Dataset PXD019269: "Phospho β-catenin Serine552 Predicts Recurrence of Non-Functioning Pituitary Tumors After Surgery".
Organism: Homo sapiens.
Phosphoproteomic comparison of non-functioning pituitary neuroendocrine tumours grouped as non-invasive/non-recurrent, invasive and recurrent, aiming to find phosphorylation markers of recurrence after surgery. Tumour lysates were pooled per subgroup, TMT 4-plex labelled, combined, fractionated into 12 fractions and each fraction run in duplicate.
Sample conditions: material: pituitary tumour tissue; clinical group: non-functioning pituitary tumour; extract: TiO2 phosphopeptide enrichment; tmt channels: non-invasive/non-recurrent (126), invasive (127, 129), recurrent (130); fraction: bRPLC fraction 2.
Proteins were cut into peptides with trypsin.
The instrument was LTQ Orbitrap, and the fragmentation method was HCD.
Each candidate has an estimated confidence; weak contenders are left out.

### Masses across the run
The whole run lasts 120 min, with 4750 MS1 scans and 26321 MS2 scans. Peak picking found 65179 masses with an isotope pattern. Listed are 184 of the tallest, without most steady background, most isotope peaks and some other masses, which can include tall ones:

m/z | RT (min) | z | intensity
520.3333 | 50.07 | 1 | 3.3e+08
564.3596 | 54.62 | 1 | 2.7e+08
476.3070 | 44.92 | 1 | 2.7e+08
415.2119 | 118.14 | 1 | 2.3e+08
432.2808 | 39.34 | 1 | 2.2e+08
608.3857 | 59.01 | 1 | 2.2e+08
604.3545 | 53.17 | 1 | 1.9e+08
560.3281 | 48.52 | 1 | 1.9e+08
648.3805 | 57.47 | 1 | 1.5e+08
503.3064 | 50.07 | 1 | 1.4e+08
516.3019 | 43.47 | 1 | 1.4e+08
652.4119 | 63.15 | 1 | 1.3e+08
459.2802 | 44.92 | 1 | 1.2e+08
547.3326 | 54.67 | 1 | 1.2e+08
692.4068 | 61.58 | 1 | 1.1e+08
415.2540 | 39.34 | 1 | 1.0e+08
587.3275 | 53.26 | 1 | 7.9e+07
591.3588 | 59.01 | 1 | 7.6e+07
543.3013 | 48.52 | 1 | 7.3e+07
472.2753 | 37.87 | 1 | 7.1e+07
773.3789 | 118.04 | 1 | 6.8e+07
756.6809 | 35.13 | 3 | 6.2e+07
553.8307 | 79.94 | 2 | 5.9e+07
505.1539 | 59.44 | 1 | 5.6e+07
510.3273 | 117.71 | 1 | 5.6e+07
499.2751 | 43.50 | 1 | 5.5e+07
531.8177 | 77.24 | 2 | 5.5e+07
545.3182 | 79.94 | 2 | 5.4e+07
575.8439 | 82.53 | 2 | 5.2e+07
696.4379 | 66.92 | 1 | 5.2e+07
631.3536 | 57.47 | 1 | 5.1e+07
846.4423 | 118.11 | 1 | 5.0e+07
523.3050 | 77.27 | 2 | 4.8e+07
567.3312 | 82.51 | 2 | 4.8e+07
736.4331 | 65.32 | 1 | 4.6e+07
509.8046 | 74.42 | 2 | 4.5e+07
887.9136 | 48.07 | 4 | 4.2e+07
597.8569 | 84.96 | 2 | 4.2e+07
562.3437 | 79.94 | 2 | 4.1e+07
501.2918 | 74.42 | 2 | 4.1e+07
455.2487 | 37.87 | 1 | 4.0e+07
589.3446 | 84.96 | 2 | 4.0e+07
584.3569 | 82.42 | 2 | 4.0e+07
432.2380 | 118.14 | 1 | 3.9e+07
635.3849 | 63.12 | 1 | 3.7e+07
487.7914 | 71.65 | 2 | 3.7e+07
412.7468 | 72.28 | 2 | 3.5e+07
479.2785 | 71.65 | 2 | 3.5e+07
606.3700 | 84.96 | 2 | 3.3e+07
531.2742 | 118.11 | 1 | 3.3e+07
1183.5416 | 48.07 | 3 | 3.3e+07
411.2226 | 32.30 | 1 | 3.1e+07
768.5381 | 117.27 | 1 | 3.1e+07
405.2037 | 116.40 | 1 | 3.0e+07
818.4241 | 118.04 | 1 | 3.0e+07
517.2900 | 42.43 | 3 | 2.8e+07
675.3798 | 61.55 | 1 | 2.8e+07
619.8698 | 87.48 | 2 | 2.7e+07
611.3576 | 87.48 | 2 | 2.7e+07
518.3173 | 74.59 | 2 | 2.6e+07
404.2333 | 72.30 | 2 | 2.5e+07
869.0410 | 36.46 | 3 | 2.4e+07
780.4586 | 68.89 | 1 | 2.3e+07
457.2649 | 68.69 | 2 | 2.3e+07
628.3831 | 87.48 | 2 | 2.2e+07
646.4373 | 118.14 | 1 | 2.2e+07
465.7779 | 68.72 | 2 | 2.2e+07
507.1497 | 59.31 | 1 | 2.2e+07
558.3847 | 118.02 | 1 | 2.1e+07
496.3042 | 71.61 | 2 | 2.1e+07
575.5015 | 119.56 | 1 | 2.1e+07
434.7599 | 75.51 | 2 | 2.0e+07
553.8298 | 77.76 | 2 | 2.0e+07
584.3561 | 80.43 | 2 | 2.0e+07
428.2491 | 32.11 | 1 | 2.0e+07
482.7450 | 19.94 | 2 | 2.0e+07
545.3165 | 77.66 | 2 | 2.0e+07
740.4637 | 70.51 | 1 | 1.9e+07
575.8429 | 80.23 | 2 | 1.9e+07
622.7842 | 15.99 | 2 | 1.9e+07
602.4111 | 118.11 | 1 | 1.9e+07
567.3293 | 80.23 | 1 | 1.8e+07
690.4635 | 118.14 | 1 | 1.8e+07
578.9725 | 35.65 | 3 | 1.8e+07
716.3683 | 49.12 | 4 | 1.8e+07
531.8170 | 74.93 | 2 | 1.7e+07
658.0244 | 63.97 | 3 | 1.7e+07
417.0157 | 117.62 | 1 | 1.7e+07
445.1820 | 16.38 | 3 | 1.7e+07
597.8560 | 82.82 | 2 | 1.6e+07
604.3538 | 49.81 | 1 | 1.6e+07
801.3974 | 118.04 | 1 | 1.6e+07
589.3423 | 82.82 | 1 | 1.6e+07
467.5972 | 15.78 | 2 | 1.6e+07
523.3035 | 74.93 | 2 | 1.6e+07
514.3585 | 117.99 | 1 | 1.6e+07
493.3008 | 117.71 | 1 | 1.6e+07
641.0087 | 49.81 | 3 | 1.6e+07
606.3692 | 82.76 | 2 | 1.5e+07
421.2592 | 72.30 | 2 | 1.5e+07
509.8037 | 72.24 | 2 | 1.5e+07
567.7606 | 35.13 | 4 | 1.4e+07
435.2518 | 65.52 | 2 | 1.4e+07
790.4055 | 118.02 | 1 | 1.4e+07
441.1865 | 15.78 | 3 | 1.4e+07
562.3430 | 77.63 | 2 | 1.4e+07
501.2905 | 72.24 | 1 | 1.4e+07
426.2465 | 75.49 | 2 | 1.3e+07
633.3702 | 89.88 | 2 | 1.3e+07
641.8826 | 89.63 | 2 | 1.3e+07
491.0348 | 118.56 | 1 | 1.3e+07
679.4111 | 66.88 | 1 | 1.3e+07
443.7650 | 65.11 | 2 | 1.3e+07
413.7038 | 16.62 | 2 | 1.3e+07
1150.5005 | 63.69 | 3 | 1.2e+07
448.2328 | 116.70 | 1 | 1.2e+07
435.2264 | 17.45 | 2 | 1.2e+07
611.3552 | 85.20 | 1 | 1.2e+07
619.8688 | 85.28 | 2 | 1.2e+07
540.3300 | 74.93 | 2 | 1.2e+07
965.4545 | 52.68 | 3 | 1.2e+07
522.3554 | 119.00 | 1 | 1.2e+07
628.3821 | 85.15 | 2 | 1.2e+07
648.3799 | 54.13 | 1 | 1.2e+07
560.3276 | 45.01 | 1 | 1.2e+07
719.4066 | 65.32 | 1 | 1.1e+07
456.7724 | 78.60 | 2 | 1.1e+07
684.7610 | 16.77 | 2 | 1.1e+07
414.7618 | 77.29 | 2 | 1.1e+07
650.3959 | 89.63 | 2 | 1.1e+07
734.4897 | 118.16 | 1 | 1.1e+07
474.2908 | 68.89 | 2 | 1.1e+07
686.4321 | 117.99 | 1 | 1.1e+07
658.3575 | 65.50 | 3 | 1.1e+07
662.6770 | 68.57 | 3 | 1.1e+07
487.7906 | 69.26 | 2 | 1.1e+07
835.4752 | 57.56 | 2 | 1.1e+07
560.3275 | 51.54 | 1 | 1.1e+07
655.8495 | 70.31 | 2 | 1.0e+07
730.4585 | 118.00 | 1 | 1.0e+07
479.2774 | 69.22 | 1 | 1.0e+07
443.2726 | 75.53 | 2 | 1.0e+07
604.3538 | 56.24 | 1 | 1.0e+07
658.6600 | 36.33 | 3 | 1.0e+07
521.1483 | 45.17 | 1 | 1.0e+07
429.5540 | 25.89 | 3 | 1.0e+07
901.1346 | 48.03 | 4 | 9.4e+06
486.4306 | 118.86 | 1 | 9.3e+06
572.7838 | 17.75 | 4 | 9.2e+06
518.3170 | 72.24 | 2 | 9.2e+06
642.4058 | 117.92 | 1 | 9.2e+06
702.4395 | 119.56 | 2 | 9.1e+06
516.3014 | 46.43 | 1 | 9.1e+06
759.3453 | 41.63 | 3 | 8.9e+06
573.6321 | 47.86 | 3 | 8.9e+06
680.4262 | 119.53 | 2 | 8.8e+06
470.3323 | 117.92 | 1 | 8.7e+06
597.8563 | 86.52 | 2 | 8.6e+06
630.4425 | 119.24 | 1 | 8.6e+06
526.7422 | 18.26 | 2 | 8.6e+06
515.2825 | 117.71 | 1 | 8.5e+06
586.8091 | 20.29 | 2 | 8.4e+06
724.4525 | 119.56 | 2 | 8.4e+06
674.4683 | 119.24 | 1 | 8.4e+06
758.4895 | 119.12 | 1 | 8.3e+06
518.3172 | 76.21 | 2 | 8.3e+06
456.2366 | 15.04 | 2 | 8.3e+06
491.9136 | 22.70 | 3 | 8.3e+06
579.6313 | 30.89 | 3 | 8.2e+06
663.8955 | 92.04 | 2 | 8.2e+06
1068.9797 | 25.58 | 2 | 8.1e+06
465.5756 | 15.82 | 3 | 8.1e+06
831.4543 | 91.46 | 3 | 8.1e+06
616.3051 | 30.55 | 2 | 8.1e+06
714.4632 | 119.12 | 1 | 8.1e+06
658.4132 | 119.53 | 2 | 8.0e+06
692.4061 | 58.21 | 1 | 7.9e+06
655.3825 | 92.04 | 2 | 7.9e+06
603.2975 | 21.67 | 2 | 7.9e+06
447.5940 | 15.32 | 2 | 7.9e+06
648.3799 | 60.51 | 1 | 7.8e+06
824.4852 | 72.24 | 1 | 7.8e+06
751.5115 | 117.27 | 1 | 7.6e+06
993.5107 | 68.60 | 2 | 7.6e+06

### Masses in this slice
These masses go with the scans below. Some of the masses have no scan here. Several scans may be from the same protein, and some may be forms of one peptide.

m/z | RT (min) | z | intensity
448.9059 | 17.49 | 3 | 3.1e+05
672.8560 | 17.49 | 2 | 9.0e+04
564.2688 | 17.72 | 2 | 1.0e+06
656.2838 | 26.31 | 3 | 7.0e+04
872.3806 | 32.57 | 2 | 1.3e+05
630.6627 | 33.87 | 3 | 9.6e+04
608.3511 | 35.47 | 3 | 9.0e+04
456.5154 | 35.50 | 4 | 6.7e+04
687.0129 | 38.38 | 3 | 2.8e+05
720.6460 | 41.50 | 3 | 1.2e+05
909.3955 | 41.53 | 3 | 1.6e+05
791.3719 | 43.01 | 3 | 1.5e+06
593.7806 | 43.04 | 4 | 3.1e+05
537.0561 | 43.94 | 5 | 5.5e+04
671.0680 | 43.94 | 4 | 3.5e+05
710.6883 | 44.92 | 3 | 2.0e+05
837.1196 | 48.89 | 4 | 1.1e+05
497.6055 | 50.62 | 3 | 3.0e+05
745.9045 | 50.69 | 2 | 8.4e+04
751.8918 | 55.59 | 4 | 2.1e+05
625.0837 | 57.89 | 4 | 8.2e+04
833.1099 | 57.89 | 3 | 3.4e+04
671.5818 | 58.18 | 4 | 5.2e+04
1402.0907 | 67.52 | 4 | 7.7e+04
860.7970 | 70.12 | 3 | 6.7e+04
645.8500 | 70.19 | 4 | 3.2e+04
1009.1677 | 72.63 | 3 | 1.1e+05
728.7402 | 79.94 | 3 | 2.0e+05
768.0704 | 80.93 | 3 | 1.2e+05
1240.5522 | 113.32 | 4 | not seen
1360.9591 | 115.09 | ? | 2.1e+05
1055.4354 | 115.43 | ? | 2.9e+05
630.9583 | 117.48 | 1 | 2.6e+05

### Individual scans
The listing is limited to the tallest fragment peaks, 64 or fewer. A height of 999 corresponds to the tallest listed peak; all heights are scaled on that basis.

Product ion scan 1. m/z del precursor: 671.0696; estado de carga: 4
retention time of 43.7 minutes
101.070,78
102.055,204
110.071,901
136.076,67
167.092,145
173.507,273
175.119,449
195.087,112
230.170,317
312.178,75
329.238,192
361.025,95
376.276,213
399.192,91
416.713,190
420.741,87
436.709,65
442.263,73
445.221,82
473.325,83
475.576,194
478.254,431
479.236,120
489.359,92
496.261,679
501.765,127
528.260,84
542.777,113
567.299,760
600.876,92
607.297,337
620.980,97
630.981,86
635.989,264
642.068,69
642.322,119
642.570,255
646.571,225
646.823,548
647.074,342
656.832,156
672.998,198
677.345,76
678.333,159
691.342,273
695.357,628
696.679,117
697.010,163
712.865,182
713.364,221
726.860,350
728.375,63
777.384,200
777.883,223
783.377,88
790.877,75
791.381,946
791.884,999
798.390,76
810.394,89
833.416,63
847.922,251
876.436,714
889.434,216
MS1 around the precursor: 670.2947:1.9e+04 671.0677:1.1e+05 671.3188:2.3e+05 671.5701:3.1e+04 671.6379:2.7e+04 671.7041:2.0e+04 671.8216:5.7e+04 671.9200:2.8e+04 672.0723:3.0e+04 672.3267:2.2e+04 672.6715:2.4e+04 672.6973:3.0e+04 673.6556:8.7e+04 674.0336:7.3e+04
Candidate peptides:
- [TMT6plex]-VPREEDEEVS[Phospho]AELGHQAPSHR 99%
From: Sarcoplasmic reticulum histidine-rich calcium-binding protein (HRC, P23327)
Peak labels: b12-H3PO4++ 13C 791.884 | b12-H3PO4++ 791.381 | Imm-H 110.071 | y5 567.299 | b14-H3PO4++ 876.436 | y4 496.261 | y6 695.357 | precursor-H3PO4++++ 13C 646.823 | y1 175.119 | b6++ 478.254 | b11-H3PO4++ 726.860 | precursor-H3PO4++++ 13C2 647.074 | b8++ 607.297 | whole tag 230.170 | b10-H3PO4++ 691.342 | b13-H3PO4++ 847.922 | precursor-H3PO4++++ 646.571 | y8 889.434 | Imm-E 102.055 | b1 329.238 | y7++ 416.713 | y6-NH3 678.333 | b9++ 656.832 | int GH-CO 167.092 | y9++ 501.765 | y4-NH3 479.236 | b7++ 542.777 | int GH 195.087 | b5++ 420.741 | y8++ 445.221 | Imm-Q 101.070 | y6-H2O 677.345 | y2 312.178 | y8-NH3++ 436.709

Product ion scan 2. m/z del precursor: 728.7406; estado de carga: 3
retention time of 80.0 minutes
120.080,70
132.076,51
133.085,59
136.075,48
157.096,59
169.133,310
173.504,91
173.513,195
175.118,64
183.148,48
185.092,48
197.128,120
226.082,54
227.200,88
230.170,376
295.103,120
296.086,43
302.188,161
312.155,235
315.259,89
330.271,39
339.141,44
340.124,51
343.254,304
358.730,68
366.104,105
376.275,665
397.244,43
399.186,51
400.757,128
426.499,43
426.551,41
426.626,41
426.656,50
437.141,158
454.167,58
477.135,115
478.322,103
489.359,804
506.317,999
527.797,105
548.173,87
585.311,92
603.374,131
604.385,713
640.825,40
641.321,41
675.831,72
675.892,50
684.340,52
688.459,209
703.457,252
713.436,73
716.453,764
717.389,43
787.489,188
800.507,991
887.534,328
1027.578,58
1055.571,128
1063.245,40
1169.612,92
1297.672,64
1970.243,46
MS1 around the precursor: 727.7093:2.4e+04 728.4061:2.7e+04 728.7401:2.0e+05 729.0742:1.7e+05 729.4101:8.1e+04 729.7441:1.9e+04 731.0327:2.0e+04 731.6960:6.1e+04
Candidate peptides:
- [TMT6plex]-LYPIANGN[Ammonia-loss]NQSPVDIK[TMT6plex] 40%
- [TMT6plex]-LYPIAN[Ammonia-loss]GNNQSPVDIK[TMT6plex] 30%
- another sequence or form 30%
The fragments leave the site open.
From: Carbonic anhydrase 1 (CA1, P00915), if the peptide is right
Peak labels (top candidate): b2 506.317 | y5 800.507 | y2 489.359 | b4 716.453 | y3 604.385 | y1 376.275 | whole tag 230.170 | y6 887.534 | int PV-CO 169.133 | b1 343.254 | y4 703.457 | int PVD 312.155 | a4 688.459 | b5 787.489 | b3 603.374 | y5++ 400.757 | b8 1055.571 | int PV 197.128 | a2 478.322 | b9 1169.612 | a1 315.259 | b10 1297.672 | int SP-CO 157.096 | a8 1027.578 | int N[Ammonia-loss]NQ 340.124 | int SPVD 399.186 | Imm-Y 136.075 | int SP 185.092

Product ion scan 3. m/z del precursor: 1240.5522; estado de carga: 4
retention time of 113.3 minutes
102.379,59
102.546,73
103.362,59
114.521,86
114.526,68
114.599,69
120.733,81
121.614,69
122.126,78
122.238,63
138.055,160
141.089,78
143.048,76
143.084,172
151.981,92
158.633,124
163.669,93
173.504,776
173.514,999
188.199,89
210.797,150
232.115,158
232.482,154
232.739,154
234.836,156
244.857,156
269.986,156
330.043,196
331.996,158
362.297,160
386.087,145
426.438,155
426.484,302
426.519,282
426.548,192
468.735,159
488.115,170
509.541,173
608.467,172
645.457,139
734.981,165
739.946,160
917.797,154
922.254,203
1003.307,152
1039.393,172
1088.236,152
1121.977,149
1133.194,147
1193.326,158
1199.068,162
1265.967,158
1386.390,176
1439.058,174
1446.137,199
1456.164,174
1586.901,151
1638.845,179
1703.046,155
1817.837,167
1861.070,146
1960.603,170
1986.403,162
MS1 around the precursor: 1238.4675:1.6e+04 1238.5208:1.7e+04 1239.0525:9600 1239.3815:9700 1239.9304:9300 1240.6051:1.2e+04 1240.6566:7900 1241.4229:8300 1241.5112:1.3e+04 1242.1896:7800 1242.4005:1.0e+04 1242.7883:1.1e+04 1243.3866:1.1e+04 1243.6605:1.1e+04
Candidate peptides: no confident match

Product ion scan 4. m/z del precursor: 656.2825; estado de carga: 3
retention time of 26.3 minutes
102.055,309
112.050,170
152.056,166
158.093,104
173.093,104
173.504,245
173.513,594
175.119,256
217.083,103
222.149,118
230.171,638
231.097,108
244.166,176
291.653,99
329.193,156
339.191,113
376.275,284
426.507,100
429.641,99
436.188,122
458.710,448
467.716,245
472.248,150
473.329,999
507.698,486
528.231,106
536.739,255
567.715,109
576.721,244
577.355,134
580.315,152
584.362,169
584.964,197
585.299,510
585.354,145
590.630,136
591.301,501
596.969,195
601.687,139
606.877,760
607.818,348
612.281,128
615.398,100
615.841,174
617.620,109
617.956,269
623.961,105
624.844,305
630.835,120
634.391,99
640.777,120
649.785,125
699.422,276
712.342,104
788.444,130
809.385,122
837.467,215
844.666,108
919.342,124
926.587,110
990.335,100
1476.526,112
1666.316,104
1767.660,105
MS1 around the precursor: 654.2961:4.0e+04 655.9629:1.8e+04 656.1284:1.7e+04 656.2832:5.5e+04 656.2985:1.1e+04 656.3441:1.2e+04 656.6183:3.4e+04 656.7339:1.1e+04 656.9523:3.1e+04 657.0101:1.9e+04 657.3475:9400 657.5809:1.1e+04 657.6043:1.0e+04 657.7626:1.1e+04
Candidate peptides:
- [TMT6plex]-GRS[Phospho]EC[Carbamidomethyl]DSS[Phospho]PEPK[TMT6plex] 60%
- [TMT6plex]-GRS[Phospho]EC[Carbamidomethyl]DS[Phospho]SPEPK[TMT6plex] 25%
- [TMT6plex]-GRSEC[Carbamidomethyl]DS[Phospho]S[Phospho]PEPK[TMT6plex] 5%
The fragments leave the site open.
From: Serine/arginine repetitive matrix protein 2 (SRRM2, Q9UQ35)
Peak labels (top candidate): y2 473.329 | whole tag 230.171 | b6++ 507.698 | b6-H3PO4++ 458.710 | Imm-E 102.055 | y1 376.275 | y4 699.422 | y3-H2O 584.362 | b2++ 222.149

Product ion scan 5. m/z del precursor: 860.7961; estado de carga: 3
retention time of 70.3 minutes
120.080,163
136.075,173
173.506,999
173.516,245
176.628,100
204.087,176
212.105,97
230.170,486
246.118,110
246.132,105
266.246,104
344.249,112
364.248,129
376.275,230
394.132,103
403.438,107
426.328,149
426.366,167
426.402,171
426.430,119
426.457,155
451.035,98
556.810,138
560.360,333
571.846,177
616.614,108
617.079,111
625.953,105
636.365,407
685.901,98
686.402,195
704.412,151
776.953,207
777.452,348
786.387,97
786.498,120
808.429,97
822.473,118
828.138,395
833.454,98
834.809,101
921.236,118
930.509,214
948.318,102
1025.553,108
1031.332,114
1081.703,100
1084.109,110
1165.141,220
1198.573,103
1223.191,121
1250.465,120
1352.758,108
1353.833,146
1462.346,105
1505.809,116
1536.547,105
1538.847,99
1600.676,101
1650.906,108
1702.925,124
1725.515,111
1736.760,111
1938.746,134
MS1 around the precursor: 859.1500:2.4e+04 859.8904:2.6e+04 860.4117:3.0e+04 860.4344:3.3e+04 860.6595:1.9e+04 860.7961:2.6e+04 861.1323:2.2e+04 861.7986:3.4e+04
Candidate peptides:
- [TMT6plex]-SPEK[TMT6plex]IEEVLS[Phospho]PEGSPSK[TMT6plex] 99%
From: Gamma-adducin (ADD3, Q9UEY8)
Peak labels: whole tag 230.170 | b7++ 636.365 | precursor-H3PO4+++ 828.138 | b10-H3PO4++ 13C 777.452 | y3 560.360 | y1 376.275 | y7 930.509 | b10-H3PO4++ 776.953 | y5-H2O 686.402 | b6++ 571.846 | y5 704.412 | y9-H3PO4++ 556.810 | b8++ 685.901 | y6 833.454

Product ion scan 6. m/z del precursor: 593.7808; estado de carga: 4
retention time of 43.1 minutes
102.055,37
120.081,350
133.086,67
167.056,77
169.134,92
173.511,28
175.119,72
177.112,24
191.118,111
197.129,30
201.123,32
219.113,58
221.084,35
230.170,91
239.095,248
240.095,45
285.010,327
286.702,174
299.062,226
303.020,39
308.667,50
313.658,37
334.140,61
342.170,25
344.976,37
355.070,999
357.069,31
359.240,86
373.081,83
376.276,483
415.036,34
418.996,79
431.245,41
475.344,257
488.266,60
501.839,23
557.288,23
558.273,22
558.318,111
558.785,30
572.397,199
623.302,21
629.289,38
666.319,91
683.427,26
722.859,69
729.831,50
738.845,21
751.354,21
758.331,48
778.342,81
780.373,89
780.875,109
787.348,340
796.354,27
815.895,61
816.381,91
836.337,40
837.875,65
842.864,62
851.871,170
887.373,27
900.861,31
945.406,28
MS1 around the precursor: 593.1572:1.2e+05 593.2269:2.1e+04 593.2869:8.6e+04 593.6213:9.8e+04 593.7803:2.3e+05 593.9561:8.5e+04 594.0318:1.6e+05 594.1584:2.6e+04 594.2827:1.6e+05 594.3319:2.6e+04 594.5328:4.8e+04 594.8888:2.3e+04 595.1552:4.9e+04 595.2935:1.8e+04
Candidate peptides:
- [TMT6plex]-GSGGSS[Phospho]GDELREDDEPVK[TMT6plex] 55%
- [TMT6plex]-GSGGS[Phospho]SGDELREDDEPVK[TMT6plex] 40%
The fragments leave the site open.
From: Hepatoma-derived growth factor-related protein 2 (HDGFL2, Q7Z4V5)
Peak labels (top candidate): y1 376.276 | b14-H3PO4++ 787.348 | y2 475.344 | y3 572.397 | y3++ 286.702 | b15-H3PO4++ 851.871 | whole tag 230.170 | b4 488.266 | b13-H3PO4++ 729.831 | b3 431.245 | b14++ 836.337 | Imm-E 102.055 | b15++ 900.861 | b9-H3PO4 945.406 | y4-H2O 683.427 | b5-H2O 557.288

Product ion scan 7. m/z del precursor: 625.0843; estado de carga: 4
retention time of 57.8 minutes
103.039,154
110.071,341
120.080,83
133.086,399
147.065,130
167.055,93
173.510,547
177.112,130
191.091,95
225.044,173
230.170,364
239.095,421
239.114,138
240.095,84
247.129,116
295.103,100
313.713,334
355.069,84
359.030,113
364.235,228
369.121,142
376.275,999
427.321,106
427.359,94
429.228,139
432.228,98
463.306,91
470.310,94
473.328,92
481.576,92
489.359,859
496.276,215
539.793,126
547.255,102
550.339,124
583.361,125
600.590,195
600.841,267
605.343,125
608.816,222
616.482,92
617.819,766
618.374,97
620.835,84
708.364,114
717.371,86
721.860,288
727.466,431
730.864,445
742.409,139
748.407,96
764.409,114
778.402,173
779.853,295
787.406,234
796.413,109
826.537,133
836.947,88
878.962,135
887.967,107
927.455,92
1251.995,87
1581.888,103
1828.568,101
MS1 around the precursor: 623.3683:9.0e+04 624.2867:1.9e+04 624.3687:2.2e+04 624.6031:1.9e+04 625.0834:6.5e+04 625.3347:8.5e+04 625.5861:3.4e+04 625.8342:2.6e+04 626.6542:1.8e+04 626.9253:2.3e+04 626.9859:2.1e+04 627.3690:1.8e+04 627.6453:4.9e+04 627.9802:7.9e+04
Candidate peptides:
- [TMT6plex]-SDDSK[TMT6plex]SSS[Phospho]PELVTHLK[TMT6plex] 85%
- [TMT6plex]-SDDSK[TMT6plex]SS[Phospho]SPELVTHLK[TMT6plex] 15%
The fragments leave the site open.
From: Rho GTPase-activating protein 1 (ARHGAP1, Q07960)
Peak labels (top candidate): y1 376.275 | y2 489.359 | b8-H3PO4++ 617.819 | b10-H3PO4++ 730.864 | y4 727.466 | whole tag 230.170 | Imm-H 110.071 | y3++ 313.713 | b10++ 779.853 | precursor-H3PO4++++ 13C 600.841 | b11-H3PO4++ 787.406 | y4++ 364.235 | b5++ 496.276 | precursor-H3PO4++++ 600.590 | int TH 239.114 | y5 826.537 | b6++ 539.793 | y8++ 583.361 | b3 547.255 | b2 432.228 | y6++ 470.310 | b13-H2O++ 927.455 | b12-H3PO4++ 836.947

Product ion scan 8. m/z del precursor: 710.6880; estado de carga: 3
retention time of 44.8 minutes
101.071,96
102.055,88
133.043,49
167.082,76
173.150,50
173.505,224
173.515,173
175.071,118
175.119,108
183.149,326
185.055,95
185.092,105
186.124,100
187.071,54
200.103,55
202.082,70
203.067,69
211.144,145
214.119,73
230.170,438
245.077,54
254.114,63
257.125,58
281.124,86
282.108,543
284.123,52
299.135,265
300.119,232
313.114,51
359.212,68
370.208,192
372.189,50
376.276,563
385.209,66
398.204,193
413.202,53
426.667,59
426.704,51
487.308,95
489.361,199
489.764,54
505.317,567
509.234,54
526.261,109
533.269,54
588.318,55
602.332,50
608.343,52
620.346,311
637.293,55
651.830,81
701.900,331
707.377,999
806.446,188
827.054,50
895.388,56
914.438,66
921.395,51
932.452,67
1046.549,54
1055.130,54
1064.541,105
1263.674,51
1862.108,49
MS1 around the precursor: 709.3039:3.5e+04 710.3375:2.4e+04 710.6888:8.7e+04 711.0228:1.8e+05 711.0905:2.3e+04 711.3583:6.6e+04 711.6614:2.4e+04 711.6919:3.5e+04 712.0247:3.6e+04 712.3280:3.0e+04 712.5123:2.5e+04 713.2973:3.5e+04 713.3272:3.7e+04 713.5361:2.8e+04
Candidate peptides:
- DSPLPSNVQQGSNVSDEK[TMT6plex] 99%
From: TBC1 domain family member 8B (TBC1D8B, Q0IIM8)
Peak labels: y4 707.377 | y2 505.317 | y1 376.276 | b3-H2O 282.108 | whole tag 230.170 | int PL-CO 183.149 | y3 620.346 | int PSN 299.135 | b3 300.119 | int PSNV 398.204 | y5 806.446 | int PL 211.144 | a2 175.071 | int PSNVQ 526.261 | int SP 185.092 | y8 1064.541 | int NV-CO 186.124 | Imm-Q 101.071 | y2-H2O 487.308 | b2-H2O 185.055 | Imm-E 102.055 | int PSN-H2O 281.124 | y10-H2O++ 651.830 | int SP-H2O 167.082 | int NV 214.119 | int SN 202.082 | b2 203.067 | a4 385.209 | int QQ 257.125 | int DE 245.077 | b4 413.202 | int PLPSNV 608.343 | y3-H2O 602.332

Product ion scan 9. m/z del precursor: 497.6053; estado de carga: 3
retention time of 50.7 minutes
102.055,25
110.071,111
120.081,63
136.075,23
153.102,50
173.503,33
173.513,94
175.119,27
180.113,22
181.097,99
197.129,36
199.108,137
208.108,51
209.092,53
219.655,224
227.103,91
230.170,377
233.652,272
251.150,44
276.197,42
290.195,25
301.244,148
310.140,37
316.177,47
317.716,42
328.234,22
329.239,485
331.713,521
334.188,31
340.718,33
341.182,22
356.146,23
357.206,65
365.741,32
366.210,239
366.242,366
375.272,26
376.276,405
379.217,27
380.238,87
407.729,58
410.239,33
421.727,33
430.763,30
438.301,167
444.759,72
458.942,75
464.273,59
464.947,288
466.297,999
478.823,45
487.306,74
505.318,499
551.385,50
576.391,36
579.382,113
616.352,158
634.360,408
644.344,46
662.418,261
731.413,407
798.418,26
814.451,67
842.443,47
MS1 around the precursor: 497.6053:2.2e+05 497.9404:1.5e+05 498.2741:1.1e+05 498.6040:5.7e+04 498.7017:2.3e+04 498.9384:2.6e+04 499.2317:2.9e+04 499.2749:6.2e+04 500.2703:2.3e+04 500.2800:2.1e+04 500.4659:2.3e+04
Candidate peptides:
- [TMT6plex]-VHLT[Phospho]PEEK[TMT6plex] 99%
From: Hemoglobin subunit beta (HBB, P68871) (or a close relative)
Peak labels: b2 466.297 | b4-H3PO4++ 331.713 | y2 505.318 | b1 329.239 | y3 634.360 | y4 731.413 | y1 376.276 | whole tag 230.170 | precursor-H3PO4+++ 464.947 | b2++ 233.652 | b4-H3PO4 662.418 | y4++ 366.210 | a2 438.301 | y3-H2O 616.352 | a1 301.244 | int PE-CO 199.108 | b3 579.382 | Imm-H 110.071 | int PE 227.103 | b5-H3PO4++ 380.238 | y2-H2O 487.306 | b6-H3PO4++ 444.759 | y5-H3PO4 814.451 | y4-H2O++ 357.206 | y6-H3PO4++ 464.273 | y5-H3PO4++ 407.729 | int PE-H2O 209.092 | a3 551.385 | int HL 251.150 | Imm-E 102.055 | b3++ 290.195 | int PEE 356.146

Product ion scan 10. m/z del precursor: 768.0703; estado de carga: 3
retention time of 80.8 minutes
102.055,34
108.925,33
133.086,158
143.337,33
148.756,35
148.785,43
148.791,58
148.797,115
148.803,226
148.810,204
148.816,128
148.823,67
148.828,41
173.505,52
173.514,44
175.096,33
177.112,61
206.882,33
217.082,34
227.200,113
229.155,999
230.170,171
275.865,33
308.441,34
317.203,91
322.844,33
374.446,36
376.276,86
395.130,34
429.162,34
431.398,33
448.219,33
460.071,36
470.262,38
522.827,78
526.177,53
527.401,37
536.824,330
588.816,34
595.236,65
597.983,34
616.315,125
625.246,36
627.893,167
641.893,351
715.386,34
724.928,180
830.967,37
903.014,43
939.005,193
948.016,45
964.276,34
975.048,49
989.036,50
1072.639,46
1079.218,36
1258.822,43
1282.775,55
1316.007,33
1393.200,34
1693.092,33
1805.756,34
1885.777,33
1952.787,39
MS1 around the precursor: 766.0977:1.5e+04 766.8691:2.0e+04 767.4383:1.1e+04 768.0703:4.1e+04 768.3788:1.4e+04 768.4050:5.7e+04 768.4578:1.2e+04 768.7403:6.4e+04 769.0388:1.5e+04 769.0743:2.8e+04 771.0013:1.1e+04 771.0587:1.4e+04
Candidate peptides:
- [TMT6plex]-SPSDVK[TMT6plex]PLPS[Phospho]PDTDVPL 99%
From: Glycophorin-A (GYPA, P02724)
Peak labels: y2 229.155 | b8++ 641.893 | b6++ 536.824 | b14-H3PO4++ 939.005 | b10-H3PO4++ 724.928 | whole tag 230.170 | b4 616.315 | b1 317.203 | b8 1282.775 | b6 1072.639 | b12-H3PO4++ 830.967 | int DT 217.082 | int PDTD 429.162 | b5 715.386

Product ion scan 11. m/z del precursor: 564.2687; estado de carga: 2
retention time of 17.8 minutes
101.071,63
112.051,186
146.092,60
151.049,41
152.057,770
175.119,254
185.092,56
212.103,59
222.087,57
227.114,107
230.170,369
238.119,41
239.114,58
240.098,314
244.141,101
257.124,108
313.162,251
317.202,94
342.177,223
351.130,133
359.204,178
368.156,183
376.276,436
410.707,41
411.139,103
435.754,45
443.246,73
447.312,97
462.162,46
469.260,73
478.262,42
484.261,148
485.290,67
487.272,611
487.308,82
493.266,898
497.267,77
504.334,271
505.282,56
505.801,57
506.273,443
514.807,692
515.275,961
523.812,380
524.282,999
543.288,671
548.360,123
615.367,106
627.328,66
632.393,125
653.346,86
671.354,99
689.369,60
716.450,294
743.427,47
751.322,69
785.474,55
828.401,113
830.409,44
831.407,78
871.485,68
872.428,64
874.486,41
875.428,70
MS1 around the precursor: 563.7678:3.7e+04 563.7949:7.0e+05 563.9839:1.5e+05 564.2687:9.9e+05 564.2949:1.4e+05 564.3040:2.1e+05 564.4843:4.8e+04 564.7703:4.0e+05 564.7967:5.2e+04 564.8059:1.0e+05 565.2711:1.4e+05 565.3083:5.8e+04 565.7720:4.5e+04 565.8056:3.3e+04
Candidate peptides:
- [TMT6plex]-STS[Phospho]PSPSR 85%
- [TMT6plex]-ST[Phospho]SPSPSR 10%
The fragments leave the site open.
From: U2 snRNP-associated SURP motif-containing protein (U2SURP, O15042) (or a close relative)
Peak labels (top candidate): precursor-H3PO4++ 515.275 | y5 543.288 | b3-H3PO4 487.272 | whole tag 230.170 | y1 175.119 | y3-NH3 342.177 | y3 359.204 | y2-H2O 244.141 | b5-H3PO4 671.354 | b1 317.202 | b5-H2O 751.322

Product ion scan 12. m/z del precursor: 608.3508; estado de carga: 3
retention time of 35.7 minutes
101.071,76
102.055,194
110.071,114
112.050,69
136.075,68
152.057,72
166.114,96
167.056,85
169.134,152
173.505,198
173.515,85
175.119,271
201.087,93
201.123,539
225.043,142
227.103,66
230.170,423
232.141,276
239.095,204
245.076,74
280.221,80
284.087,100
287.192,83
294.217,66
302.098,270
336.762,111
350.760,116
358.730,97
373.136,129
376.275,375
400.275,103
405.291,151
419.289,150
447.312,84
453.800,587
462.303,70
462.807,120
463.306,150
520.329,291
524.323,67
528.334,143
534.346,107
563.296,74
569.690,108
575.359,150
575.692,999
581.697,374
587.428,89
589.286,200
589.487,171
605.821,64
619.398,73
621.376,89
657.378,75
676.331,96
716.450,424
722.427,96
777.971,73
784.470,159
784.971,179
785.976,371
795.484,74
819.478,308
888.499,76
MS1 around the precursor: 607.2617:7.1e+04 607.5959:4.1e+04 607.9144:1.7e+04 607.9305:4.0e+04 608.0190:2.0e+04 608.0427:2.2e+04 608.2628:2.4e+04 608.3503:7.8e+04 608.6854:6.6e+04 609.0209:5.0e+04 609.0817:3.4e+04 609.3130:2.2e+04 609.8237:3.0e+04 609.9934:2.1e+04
Candidate peptides:
- [TMT6plex]-K[TMT6plex]LHS[Phospho]PTSSAK[TMT6plex] 99%
From: TBC1 domain family member 8B (TBC1D8B, Q0IIM8)
Peak labels: precursor-H3PO4+++ 575.692 | b4-H3PO4++ 453.800 | whole tag 230.170 | y1 376.275 | y6 819.478 | b3++ 419.289 | b2++ 350.760 | Imm-H 110.071 | y3 534.346 | y5 722.427 | b1 587.428 | y4 621.376 | y2 447.312 | y7-H3PO4 888.499 | b1++ 294.217

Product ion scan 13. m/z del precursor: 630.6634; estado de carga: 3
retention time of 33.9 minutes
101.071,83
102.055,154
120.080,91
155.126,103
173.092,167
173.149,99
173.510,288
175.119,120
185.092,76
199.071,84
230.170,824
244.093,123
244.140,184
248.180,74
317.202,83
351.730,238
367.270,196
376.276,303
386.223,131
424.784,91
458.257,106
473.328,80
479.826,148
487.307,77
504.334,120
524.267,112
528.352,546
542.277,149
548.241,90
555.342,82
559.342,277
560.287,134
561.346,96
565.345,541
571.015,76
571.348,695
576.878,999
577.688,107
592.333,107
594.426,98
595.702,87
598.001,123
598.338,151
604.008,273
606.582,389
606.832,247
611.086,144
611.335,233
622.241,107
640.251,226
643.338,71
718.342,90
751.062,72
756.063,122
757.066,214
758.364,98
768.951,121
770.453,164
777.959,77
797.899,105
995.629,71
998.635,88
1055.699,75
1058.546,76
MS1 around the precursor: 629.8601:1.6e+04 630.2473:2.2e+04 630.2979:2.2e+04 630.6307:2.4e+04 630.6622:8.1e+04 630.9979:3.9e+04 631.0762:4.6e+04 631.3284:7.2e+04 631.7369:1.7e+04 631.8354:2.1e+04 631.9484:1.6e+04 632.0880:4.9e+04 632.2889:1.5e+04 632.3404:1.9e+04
Candidate peptides:
- [TMT6plex]-SS[Phospho]SS[Phospho]PPPK[TMT6plex]QK[TMT6plex] 70%
- [TMT6plex]-SSS[Phospho]S[Phospho]PPPK[TMT6plex]QK[TMT6plex] 15%
- [TMT6plex]-SS[Phospho]S[Phospho]SPPPK[TMT6plex]QK[TMT6plex] 10%
The fragments leave the site open.
From: Serine/arginine repetitive matrix protein 2 (SRRM2, Q9UQ35)
Peak labels (top candidate): y6++ 576.878 | whole tag 230.170 | y5++ 528.352 | y1 376.276 | b4-H3PO4 640.251 | precursor-H3PO4+++ 13C 598.338 | y4++ 479.826 | b2-H3PO4 386.223 | precursor-H3PO4+++ 598.001 | y2 504.334 | Imm-Q 101.071 | b1 317.202 | y2-NH3 487.307 | y5 1055.699

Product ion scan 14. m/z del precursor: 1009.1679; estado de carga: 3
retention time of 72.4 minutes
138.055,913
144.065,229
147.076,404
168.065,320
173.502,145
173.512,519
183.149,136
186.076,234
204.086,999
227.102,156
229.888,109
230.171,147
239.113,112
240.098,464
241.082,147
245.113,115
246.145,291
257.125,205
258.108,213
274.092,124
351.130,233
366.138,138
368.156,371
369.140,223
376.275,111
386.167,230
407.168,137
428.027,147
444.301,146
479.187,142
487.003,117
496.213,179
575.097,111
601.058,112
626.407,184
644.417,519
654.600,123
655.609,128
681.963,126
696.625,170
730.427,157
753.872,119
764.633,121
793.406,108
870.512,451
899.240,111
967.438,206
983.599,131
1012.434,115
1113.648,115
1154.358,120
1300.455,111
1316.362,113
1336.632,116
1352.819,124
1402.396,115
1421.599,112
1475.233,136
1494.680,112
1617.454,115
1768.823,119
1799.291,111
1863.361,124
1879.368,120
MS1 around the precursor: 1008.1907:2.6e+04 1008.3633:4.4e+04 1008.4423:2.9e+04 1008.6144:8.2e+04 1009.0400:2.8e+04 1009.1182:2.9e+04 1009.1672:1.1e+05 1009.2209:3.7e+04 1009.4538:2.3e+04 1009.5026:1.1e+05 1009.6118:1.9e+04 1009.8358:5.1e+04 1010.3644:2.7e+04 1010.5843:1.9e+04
Candidate peptides:
- [TMT6plex]-TLSLPELEQQQEQQQEQQQEQVQ 90%
From: Apolipoprotein A-IV (APOA4, P06727)
Peak labels: b4 644.417 | b6 870.512 | y1 147.076 | y2 246.145 | b4-H2O 626.407 | whole tag 230.171 | b2 444.301 | b7 983.599

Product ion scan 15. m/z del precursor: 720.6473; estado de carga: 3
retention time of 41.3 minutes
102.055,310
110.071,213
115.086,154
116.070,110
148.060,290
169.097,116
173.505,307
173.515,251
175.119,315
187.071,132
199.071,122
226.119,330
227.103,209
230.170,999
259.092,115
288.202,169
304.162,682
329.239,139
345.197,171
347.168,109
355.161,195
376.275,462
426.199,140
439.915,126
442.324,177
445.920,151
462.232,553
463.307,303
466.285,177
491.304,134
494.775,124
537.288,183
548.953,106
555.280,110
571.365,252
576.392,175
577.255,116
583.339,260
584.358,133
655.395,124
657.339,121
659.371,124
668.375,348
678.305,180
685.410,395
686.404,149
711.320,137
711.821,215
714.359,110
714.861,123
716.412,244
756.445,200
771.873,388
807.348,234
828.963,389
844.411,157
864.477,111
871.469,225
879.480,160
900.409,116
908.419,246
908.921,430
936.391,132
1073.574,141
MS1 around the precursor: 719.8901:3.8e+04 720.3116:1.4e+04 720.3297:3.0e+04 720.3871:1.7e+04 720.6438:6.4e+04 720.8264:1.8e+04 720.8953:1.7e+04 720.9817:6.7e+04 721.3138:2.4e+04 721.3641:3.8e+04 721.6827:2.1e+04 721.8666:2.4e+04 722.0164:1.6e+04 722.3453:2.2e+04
Candidate peptides:
- [TMT6plex]-VIENADGS[Phospho]EEETDTRDA 99%
From: Myosin-11 (MYH11, P35749)
Peak labels: whole tag 230.170 | y4 462.232 | b4 685.410 | b4-NH3 668.375 | Imm-E 102.055 | b3 571.365 | y7 807.348 | b6 871.469 | b5 756.445 | y6 678.305 | b2 442.324 | b1 329.239 | y8 936.391 | y2-H2O 187.071 | y5 577.255

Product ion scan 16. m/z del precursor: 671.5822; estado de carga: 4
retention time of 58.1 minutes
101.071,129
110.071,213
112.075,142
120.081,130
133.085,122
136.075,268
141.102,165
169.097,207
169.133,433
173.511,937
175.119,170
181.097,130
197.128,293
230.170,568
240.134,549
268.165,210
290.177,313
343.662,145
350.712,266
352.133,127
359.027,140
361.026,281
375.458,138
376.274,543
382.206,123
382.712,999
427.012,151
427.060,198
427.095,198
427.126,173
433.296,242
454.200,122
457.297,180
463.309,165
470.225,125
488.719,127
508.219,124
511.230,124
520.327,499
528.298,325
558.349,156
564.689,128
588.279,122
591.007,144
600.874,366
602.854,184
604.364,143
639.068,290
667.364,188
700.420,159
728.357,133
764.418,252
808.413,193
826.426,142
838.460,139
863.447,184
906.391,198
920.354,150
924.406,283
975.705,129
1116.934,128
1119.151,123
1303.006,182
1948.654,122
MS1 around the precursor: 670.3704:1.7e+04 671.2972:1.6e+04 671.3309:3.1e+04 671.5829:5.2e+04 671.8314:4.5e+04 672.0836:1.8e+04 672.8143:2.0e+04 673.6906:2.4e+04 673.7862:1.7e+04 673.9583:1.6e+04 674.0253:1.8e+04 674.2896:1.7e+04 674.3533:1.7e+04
Candidate peptides:
- [TMT6plex]-AASS[Phospho]PSNPAALPVASDSSPM[Oxidation]GSK[TMT6plex] 70%
- [TMT6plex]-AAS[Phospho]SPSNPAALPVASDSSPM[Oxidation]GSK[TMT6plex] 20%
The fragments leave the site open.
From: Retinoic acid-induced protein 1 (RAI1, Q7Z5J4)
Peak labels (top candidate): y5++ 382.712 | whole tag 230.170 | int PAA 240.134 | y1 376.274 | y3 520.327 | b4-H3PO4 528.298 | b7 924.406 | y5-CH4SO++ 350.712 | y5 764.418 | int PVA 268.165 | b7-H2O 906.391 | y4 667.364 | y2 463.309 | y5-CH4SO 700.420 | b7-H3PO4 826.426 | int PVASD 470.225

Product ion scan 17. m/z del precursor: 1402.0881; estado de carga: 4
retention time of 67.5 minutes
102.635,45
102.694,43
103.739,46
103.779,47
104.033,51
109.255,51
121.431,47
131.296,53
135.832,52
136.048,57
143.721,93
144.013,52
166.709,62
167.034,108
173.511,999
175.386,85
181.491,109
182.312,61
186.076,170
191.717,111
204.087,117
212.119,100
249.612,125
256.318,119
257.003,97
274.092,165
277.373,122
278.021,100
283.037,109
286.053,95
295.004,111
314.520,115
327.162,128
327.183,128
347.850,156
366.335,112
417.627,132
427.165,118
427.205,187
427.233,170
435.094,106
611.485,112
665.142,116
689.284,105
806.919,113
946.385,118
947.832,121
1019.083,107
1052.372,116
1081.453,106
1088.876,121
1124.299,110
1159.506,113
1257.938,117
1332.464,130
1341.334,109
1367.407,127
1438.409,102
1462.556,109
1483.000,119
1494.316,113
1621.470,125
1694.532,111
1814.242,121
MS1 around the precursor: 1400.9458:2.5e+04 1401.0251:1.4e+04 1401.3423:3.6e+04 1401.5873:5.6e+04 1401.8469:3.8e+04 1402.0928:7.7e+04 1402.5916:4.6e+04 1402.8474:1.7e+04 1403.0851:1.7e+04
Candidate peptides: unknown

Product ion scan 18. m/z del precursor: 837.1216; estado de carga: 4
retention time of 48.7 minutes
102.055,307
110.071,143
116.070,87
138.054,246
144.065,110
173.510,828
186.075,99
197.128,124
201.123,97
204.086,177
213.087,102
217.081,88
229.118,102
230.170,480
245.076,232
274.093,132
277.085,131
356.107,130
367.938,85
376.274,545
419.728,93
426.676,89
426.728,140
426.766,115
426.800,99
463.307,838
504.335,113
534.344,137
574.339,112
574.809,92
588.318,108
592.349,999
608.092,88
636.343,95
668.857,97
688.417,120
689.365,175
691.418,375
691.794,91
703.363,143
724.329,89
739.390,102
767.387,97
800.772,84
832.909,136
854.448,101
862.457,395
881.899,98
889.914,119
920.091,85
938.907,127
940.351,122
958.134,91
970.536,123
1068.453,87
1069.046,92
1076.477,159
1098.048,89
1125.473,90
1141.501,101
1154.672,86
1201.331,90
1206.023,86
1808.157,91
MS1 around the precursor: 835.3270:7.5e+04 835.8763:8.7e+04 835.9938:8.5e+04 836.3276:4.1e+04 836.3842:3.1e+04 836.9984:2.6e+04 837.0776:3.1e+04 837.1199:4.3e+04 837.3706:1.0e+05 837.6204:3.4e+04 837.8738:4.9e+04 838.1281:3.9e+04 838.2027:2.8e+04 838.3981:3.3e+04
Candidate peptides:
- [TMT6plex]-ETQTPLATHQS[Phospho]EEDEEDEEM[Oxidation]VESK[TMT6plex] 90%
- [TMT6plex]-ETQTPLAT[Phospho]HQSEEDEEDEEM[Oxidation]VESK[TMT6plex] 10%
The fragments leave the site open.
From: Cytoplasmic dynein 1 intermediate chain 1 (DYNC1I1, O14576)
Peak labels (top candidate): y3 592.349 | y2 463.307 | y1 376.274 | whole tag 230.170 | y4 691.418 | Imm-E 102.055 | b4 689.365 | b17-H3PO4++ 1076.477 | b11-H3PO4++ 703.363 | Imm-H 110.071 | b14++ 938.907 | b7 970.536 | b14-H3PO4++ 889.914 | y3-H2O 574.339 | b3 588.318 | b10++ 668.857 | y5++ 419.728 | b17++ 1125.473

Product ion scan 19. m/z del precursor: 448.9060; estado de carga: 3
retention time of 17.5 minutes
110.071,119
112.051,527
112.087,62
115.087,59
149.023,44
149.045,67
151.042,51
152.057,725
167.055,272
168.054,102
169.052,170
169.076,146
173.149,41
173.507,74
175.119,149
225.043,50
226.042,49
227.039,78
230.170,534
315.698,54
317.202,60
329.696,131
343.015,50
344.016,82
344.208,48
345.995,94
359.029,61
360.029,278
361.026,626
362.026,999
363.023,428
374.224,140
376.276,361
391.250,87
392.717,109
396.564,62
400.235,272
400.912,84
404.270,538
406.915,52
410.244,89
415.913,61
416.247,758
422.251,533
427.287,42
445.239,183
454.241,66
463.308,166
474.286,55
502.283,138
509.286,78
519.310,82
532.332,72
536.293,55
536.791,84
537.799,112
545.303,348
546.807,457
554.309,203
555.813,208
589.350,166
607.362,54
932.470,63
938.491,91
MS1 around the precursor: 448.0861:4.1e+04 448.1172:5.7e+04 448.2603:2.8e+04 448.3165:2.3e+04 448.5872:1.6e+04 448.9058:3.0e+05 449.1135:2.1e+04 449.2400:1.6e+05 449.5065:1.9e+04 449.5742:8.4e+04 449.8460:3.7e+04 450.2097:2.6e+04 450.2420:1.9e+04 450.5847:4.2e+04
Candidate peptides:
- [TMT6plex]-SGQRGS[Phospho]SK[TMT6plex] 98%
From: Heterogeneous nuclear ribonucleoproteins C1/C2 (HNRNPC, P07910)
Peak labels: precursor-H3PO4+++ 416.247 | whole tag 230.170 | y1 376.276 | y4-H3PO4 589.350 | y2 463.308 | b2 374.224 | b3 502.283 | b4++ 329.696 | b6-H3PO4++ 392.717 | y3-H3PO4 532.332 | Imm-R-NH3 112.087 | b1 317.202 | a3 474.286

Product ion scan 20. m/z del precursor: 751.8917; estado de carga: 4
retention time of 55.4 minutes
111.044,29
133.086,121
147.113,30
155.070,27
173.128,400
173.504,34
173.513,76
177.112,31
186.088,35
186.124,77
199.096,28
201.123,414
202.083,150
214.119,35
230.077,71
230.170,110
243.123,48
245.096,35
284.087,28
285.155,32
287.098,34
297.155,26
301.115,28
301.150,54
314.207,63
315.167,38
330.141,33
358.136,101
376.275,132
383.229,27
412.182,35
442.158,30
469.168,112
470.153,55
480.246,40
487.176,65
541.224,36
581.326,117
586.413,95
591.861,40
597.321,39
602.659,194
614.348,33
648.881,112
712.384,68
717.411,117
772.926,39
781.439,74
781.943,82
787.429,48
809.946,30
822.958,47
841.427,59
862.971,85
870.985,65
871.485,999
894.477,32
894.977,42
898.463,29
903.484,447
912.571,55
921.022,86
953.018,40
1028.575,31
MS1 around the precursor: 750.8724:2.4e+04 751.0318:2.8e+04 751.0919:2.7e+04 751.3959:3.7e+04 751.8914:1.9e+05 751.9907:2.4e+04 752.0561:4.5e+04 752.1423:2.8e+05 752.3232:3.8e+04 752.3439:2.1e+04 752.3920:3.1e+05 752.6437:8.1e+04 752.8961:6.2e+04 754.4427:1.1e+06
Candidate peptides:
- SLLSNVEGDNAVPM[Oxidation]QHNNRPTQPLK[TMT6plex] 75%
- SLLSNVEGDNAVP[Oxidation]MQHNNRPTQPLK[TMT6plex] 20%
The fragments leave the site open.
From: Carbonic anhydrase 1 (CA1, P00915)
Peak labels (top candidate): y13-CH4SO++ 871.485 | y13++ 903.484 | b2 201.123 | a2 173.128 | y13+++ 602.659 | int SN 202.083 | y1 376.275 | y10++ 717.411 | y9++ 648.881 | whole tag 230.170 | int GDNA 358.136 | y3 586.413 | y14-CH4SO++ 921.022 | y11++ 13C 781.943 | int NV-CO 186.124 | y11++ 781.439 | int DN 230.077 | b3 314.207 | y6 912.571 | int SNV 301.150 | y13-NH3++ 894.977 | y8++ 591.861 | y14++ 953.018 | b6-NH3 597.321 | y11-NH3++ 772.926 | int LSN 315.167 | int PM[Oxidation] 245.096 | int NV 214.119 | int NA 186.088 | int GDN 287.098 | b6 614.348 | int NAV 285.155 | y13-H2O++ 894.477 | int DNA 301.115 | b4-H2O 383.229 | int LSN-H2O 297.155

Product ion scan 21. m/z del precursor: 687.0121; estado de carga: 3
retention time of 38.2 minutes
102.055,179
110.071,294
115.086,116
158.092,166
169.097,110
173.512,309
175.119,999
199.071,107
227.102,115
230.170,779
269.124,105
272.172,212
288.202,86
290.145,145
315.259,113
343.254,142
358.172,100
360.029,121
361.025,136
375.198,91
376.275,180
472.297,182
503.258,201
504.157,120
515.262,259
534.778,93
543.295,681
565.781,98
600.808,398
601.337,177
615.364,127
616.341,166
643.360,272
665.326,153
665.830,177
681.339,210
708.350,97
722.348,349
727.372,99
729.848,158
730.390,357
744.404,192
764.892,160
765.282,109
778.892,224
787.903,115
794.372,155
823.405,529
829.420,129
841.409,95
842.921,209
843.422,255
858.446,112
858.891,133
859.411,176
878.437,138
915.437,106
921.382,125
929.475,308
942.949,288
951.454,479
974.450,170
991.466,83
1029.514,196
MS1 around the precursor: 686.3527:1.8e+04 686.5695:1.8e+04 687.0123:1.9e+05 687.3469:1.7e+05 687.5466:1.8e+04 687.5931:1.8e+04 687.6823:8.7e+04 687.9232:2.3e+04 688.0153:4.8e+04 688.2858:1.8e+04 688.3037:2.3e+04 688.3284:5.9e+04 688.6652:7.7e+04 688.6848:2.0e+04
Candidate peptides:
- [TMT6plex]-LEEEEDRGQQLQAER 99%
From: Myosin-11 (MYH11, P35749)
Peak labels: y1 175.119 | whole tag 230.170 | y9++ 543.295 | y10++ 600.808 | b4 730.390 | b10++ 722.348 | y8 929.475 | b14++ 942.949 | b12++ 13C 843.422 | b11++ 778.892 | precursor-NH3+++ 681.339 | b12++ 842.921 | y4 503.258 | y6 744.404 | b2 472.297 | Imm-E 102.055 | b3 601.337 | y11++ 13C 665.830 | b6 974.450 | y5 616.341 | y1-NH3 158.092 | y12++ 729.848 | y13++ 794.372 | y11++ 665.326 | b1 343.254 | b13++ 878.437 | y14++ 858.891 | a1 315.259 | y3-NH3 358.172 | y6-NH3 727.372 | b7++ 565.781 | b5-H2O 841.409 | y9-NH3++ 534.778 | y3 375.198

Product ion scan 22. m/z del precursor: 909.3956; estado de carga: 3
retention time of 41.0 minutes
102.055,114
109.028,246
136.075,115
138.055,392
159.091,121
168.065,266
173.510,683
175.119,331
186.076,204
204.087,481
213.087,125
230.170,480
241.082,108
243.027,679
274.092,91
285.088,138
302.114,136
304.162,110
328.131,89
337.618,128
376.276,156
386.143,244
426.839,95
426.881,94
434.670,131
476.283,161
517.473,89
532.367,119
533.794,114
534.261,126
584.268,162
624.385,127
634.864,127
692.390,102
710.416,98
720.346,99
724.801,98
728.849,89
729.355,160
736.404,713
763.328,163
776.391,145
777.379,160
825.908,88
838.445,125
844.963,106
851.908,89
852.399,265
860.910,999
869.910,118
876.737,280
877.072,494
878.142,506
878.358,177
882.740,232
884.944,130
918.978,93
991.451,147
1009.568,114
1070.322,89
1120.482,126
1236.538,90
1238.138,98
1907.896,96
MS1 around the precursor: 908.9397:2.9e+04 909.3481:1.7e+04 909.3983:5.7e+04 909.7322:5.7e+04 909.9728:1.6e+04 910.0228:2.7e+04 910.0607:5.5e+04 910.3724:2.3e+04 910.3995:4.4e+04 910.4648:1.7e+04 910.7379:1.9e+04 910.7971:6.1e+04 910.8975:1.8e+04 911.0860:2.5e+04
Candidate peptides:
- [TMT6plex]-SLDS[Phospho]DESEDEEDDYQQK[TMT6plex]R 60%
- [TMT6plex]-S[Phospho]LDSDESEDEEDDYQQK[TMT6plex]R 20%
- [TMT6plex]-SLDSDES[Phospho]EDEEDDYQQK[TMT6plex]R 5%
The fragments leave the site open.
From: 28 kDa heat- and acid-stable phosphoprotein (PDAP1, Q13442)
Peak labels (top candidate): precursor-H3PO4+++ 13C 877.072 | whole tag 230.170 | y1 175.119 | precursor-H3PO4+++ 876.737 | y5++ 476.283 | b5-H3PO4 729.355 | y2 532.367 | Imm-Y 136.075 | y6++ 533.794 | Imm-E 102.055 | y9++ 720.346

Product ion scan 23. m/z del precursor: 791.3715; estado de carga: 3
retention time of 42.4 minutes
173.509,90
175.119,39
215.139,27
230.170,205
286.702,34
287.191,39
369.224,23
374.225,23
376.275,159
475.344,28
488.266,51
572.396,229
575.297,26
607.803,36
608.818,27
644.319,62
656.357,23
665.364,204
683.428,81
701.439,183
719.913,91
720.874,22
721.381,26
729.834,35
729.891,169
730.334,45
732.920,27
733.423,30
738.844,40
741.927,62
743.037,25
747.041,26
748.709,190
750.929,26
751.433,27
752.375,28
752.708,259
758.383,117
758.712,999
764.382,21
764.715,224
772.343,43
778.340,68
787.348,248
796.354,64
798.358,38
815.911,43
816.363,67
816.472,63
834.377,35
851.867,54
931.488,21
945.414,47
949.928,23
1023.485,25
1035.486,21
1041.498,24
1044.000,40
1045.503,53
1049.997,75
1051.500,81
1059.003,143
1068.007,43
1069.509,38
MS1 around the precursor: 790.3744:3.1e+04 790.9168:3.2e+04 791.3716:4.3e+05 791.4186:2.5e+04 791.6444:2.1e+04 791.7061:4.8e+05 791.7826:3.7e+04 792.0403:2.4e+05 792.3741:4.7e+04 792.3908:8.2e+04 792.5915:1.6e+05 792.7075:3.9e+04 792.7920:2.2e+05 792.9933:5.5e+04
Candidate peptides:
- [TMT6plex]-GSGGSS[Phospho]GDELREDDEPVK[TMT6plex] 95%
From: Hepatoma-derived growth factor-related protein 2 (HDGFL2, Q7Z4V5)
Peak labels: precursor-H3PO4+++ 758.712 | b14-H3PO4++ 787.348 | y3 572.396 | whole tag 230.170 | y9++ 665.364 | y4 701.439 | y10++ 729.891 | y1 376.275 | y4-H2O 683.428 | b8-H3PO4 816.363 | y5 816.472 | b6-H3PO4 644.319 | b15-H3PO4++ 851.867 | b4 488.266 | b9-H3PO4 945.414 | b13-H3PO4++ 13C 730.334 | y12++ 815.911 | b1 287.191 | b11-H3PO4++ 607.803 | b13-H3PO4++ 729.834 | y3++ 286.702 | y2 475.344 | y8++ 608.818 | b5 575.297 | y10-NH3++ 721.381 | b2 374.225 | y9-H2O++ 656.357 | b17-H3PO4++ 949.928 | y10-H2O++ 720.874 | y6 931.488

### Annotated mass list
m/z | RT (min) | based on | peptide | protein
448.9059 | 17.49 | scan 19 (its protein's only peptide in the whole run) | [TMT6plex]-SGQRGS[Phospho]SK[TMT6plex] | HNRNPC (rests on one peptide)
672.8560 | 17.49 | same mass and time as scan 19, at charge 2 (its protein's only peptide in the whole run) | [TMT6plex]-SGQRGS[Phospho]SK[TMT6plex] | HNRNPC (rests on one peptide)
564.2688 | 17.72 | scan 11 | [TMT6plex]-STS[Phospho]PSPSR (site uncertain) | U2SURP (or a close relative)
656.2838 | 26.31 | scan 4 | [TMT6plex]-GRS[Phospho]EC[Carbamidomethyl]DSS[Phospho]PEPK[TMT6plex] (site uncertain) | SRRM2
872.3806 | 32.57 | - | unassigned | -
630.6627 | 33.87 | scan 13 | [TMT6plex]-SS[Phospho]SS[Phospho]PPPK[TMT6plex]QK[TMT6plex] (site uncertain) | SRRM2
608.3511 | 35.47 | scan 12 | [TMT6plex]-K[TMT6plex]LHS[Phospho]PTSSAK[TMT6plex] | TBC1D8B
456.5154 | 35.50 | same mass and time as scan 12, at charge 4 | [TMT6plex]-K[TMT6plex]LHS[Phospho]PTSSAK[TMT6plex] | TBC1D8B
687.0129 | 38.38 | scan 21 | [TMT6plex]-LEEEEDRGQQLQAER | MYH11
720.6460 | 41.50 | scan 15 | [TMT6plex]-VIENADGS[Phospho]EEETDTRDA | MYH11
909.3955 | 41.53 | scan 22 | [TMT6plex]-SLDS[Phospho]DESEDEEDDYQQK[TMT6plex]R (site uncertain) | PDAP1
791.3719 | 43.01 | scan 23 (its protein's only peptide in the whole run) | [TMT6plex]-GSGGSS[Phospho]GDELREDDEPVK[TMT6plex] | HDGFL2 (rests on one peptide)
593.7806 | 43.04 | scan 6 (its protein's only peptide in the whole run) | [TMT6plex]-GSGGSS[Phospho]GDELREDDEPVK[TMT6plex] (site uncertain) | HDGFL2 (rests on one peptide)
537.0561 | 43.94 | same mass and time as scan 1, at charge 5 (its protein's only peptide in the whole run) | [TMT6plex]-VPREEDEEVS[Phospho]AELGHQAPSHR | HRC (rests on one peptide)
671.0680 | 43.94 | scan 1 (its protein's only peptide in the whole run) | [TMT6plex]-VPREEDEEVS[Phospho]AELGHQAPSHR | HRC (rests on one peptide)
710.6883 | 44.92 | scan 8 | DSPLPSNVQQGSNVSDEK[TMT6plex] | TBC1D8B
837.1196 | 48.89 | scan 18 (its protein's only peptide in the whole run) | [TMT6plex]-ETQTPLATHQS[Phospho]EEDEEDEEM[Oxidation]VESK[TMT6plex] (site uncertain) | DYNC1I1 (rests on one peptide)
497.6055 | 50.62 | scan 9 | [TMT6plex]-VHLT[Phospho]PEEK[TMT6plex] | HBB (or a close relative)
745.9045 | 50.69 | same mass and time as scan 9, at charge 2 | [TMT6plex]-VHLT[Phospho]PEEK[TMT6plex] | HBB (or a close relative)
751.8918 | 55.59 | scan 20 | SLLSNVEGDNAVPM[Oxidation]QHNNRPTQPLK[TMT6plex] (site uncertain) | CA1
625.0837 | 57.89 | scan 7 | [TMT6plex]-SDDSK[TMT6plex]SSS[Phospho]PELVTHLK[TMT6plex] (site uncertain) | ARHGAP1
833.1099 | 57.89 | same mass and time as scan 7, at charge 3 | [TMT6plex]-SDDSK[TMT6plex]SSS[Phospho]PELVTHLK[TMT6plex] (site uncertain) | ARHGAP1
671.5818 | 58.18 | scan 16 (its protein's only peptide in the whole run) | [TMT6plex]-AASS[Phospho]PSNPAALPVASDSSPM[Oxidation]GSK[TMT6plex] (site uncertain) | RAI1 (rests on one peptide)
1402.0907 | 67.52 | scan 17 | unassigned | -
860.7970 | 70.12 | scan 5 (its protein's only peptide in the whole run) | [TMT6plex]-SPEK[TMT6plex]IEEVLS[Phospho]PEGSPSK[TMT6plex] | ADD3 (rests on one peptide)
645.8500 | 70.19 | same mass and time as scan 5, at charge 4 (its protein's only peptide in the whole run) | [TMT6plex]-SPEK[TMT6plex]IEEVLS[Phospho]PEGSPSK[TMT6plex] | ADD3 (rests on one peptide)
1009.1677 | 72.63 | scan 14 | [TMT6plex]-TLSLPELEQQQEQQQEQQQEQVQ | APOA4
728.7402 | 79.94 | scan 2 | [TMT6plex]-LYPIANGN[Ammonia-loss]NQSPVDIK[TMT6plex] (only a guess) | CA1, if the peptide is right
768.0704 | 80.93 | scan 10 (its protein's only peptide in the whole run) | [TMT6plex]-SPSDVK[TMT6plex]PLPS[Phospho]PDTDVPL | GYPA (rests on one peptide)
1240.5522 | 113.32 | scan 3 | unassigned | -
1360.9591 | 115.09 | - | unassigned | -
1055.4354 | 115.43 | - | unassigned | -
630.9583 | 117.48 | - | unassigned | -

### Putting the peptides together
- Scans 4 and 13: 2 peptides of Serine/arginine repetitive matrix protein 2 (SRRM2, Q9UQ35). These scans cover residues 817-826 and 1476-1487 of its 2752 residues.
- Scans 8 and 12: 2 peptides of TBC1 domain family member 8B (TBC1D8B, Q0IIM8). These scans cover residues 717-734 and 1032-1041 of its 1120 residues.
- Scans 15 and 21: 2 peptides of Myosin-11 (MYH11, P35749). These scans cover residues 931-945 and 1947-1963 of its 1972 residues.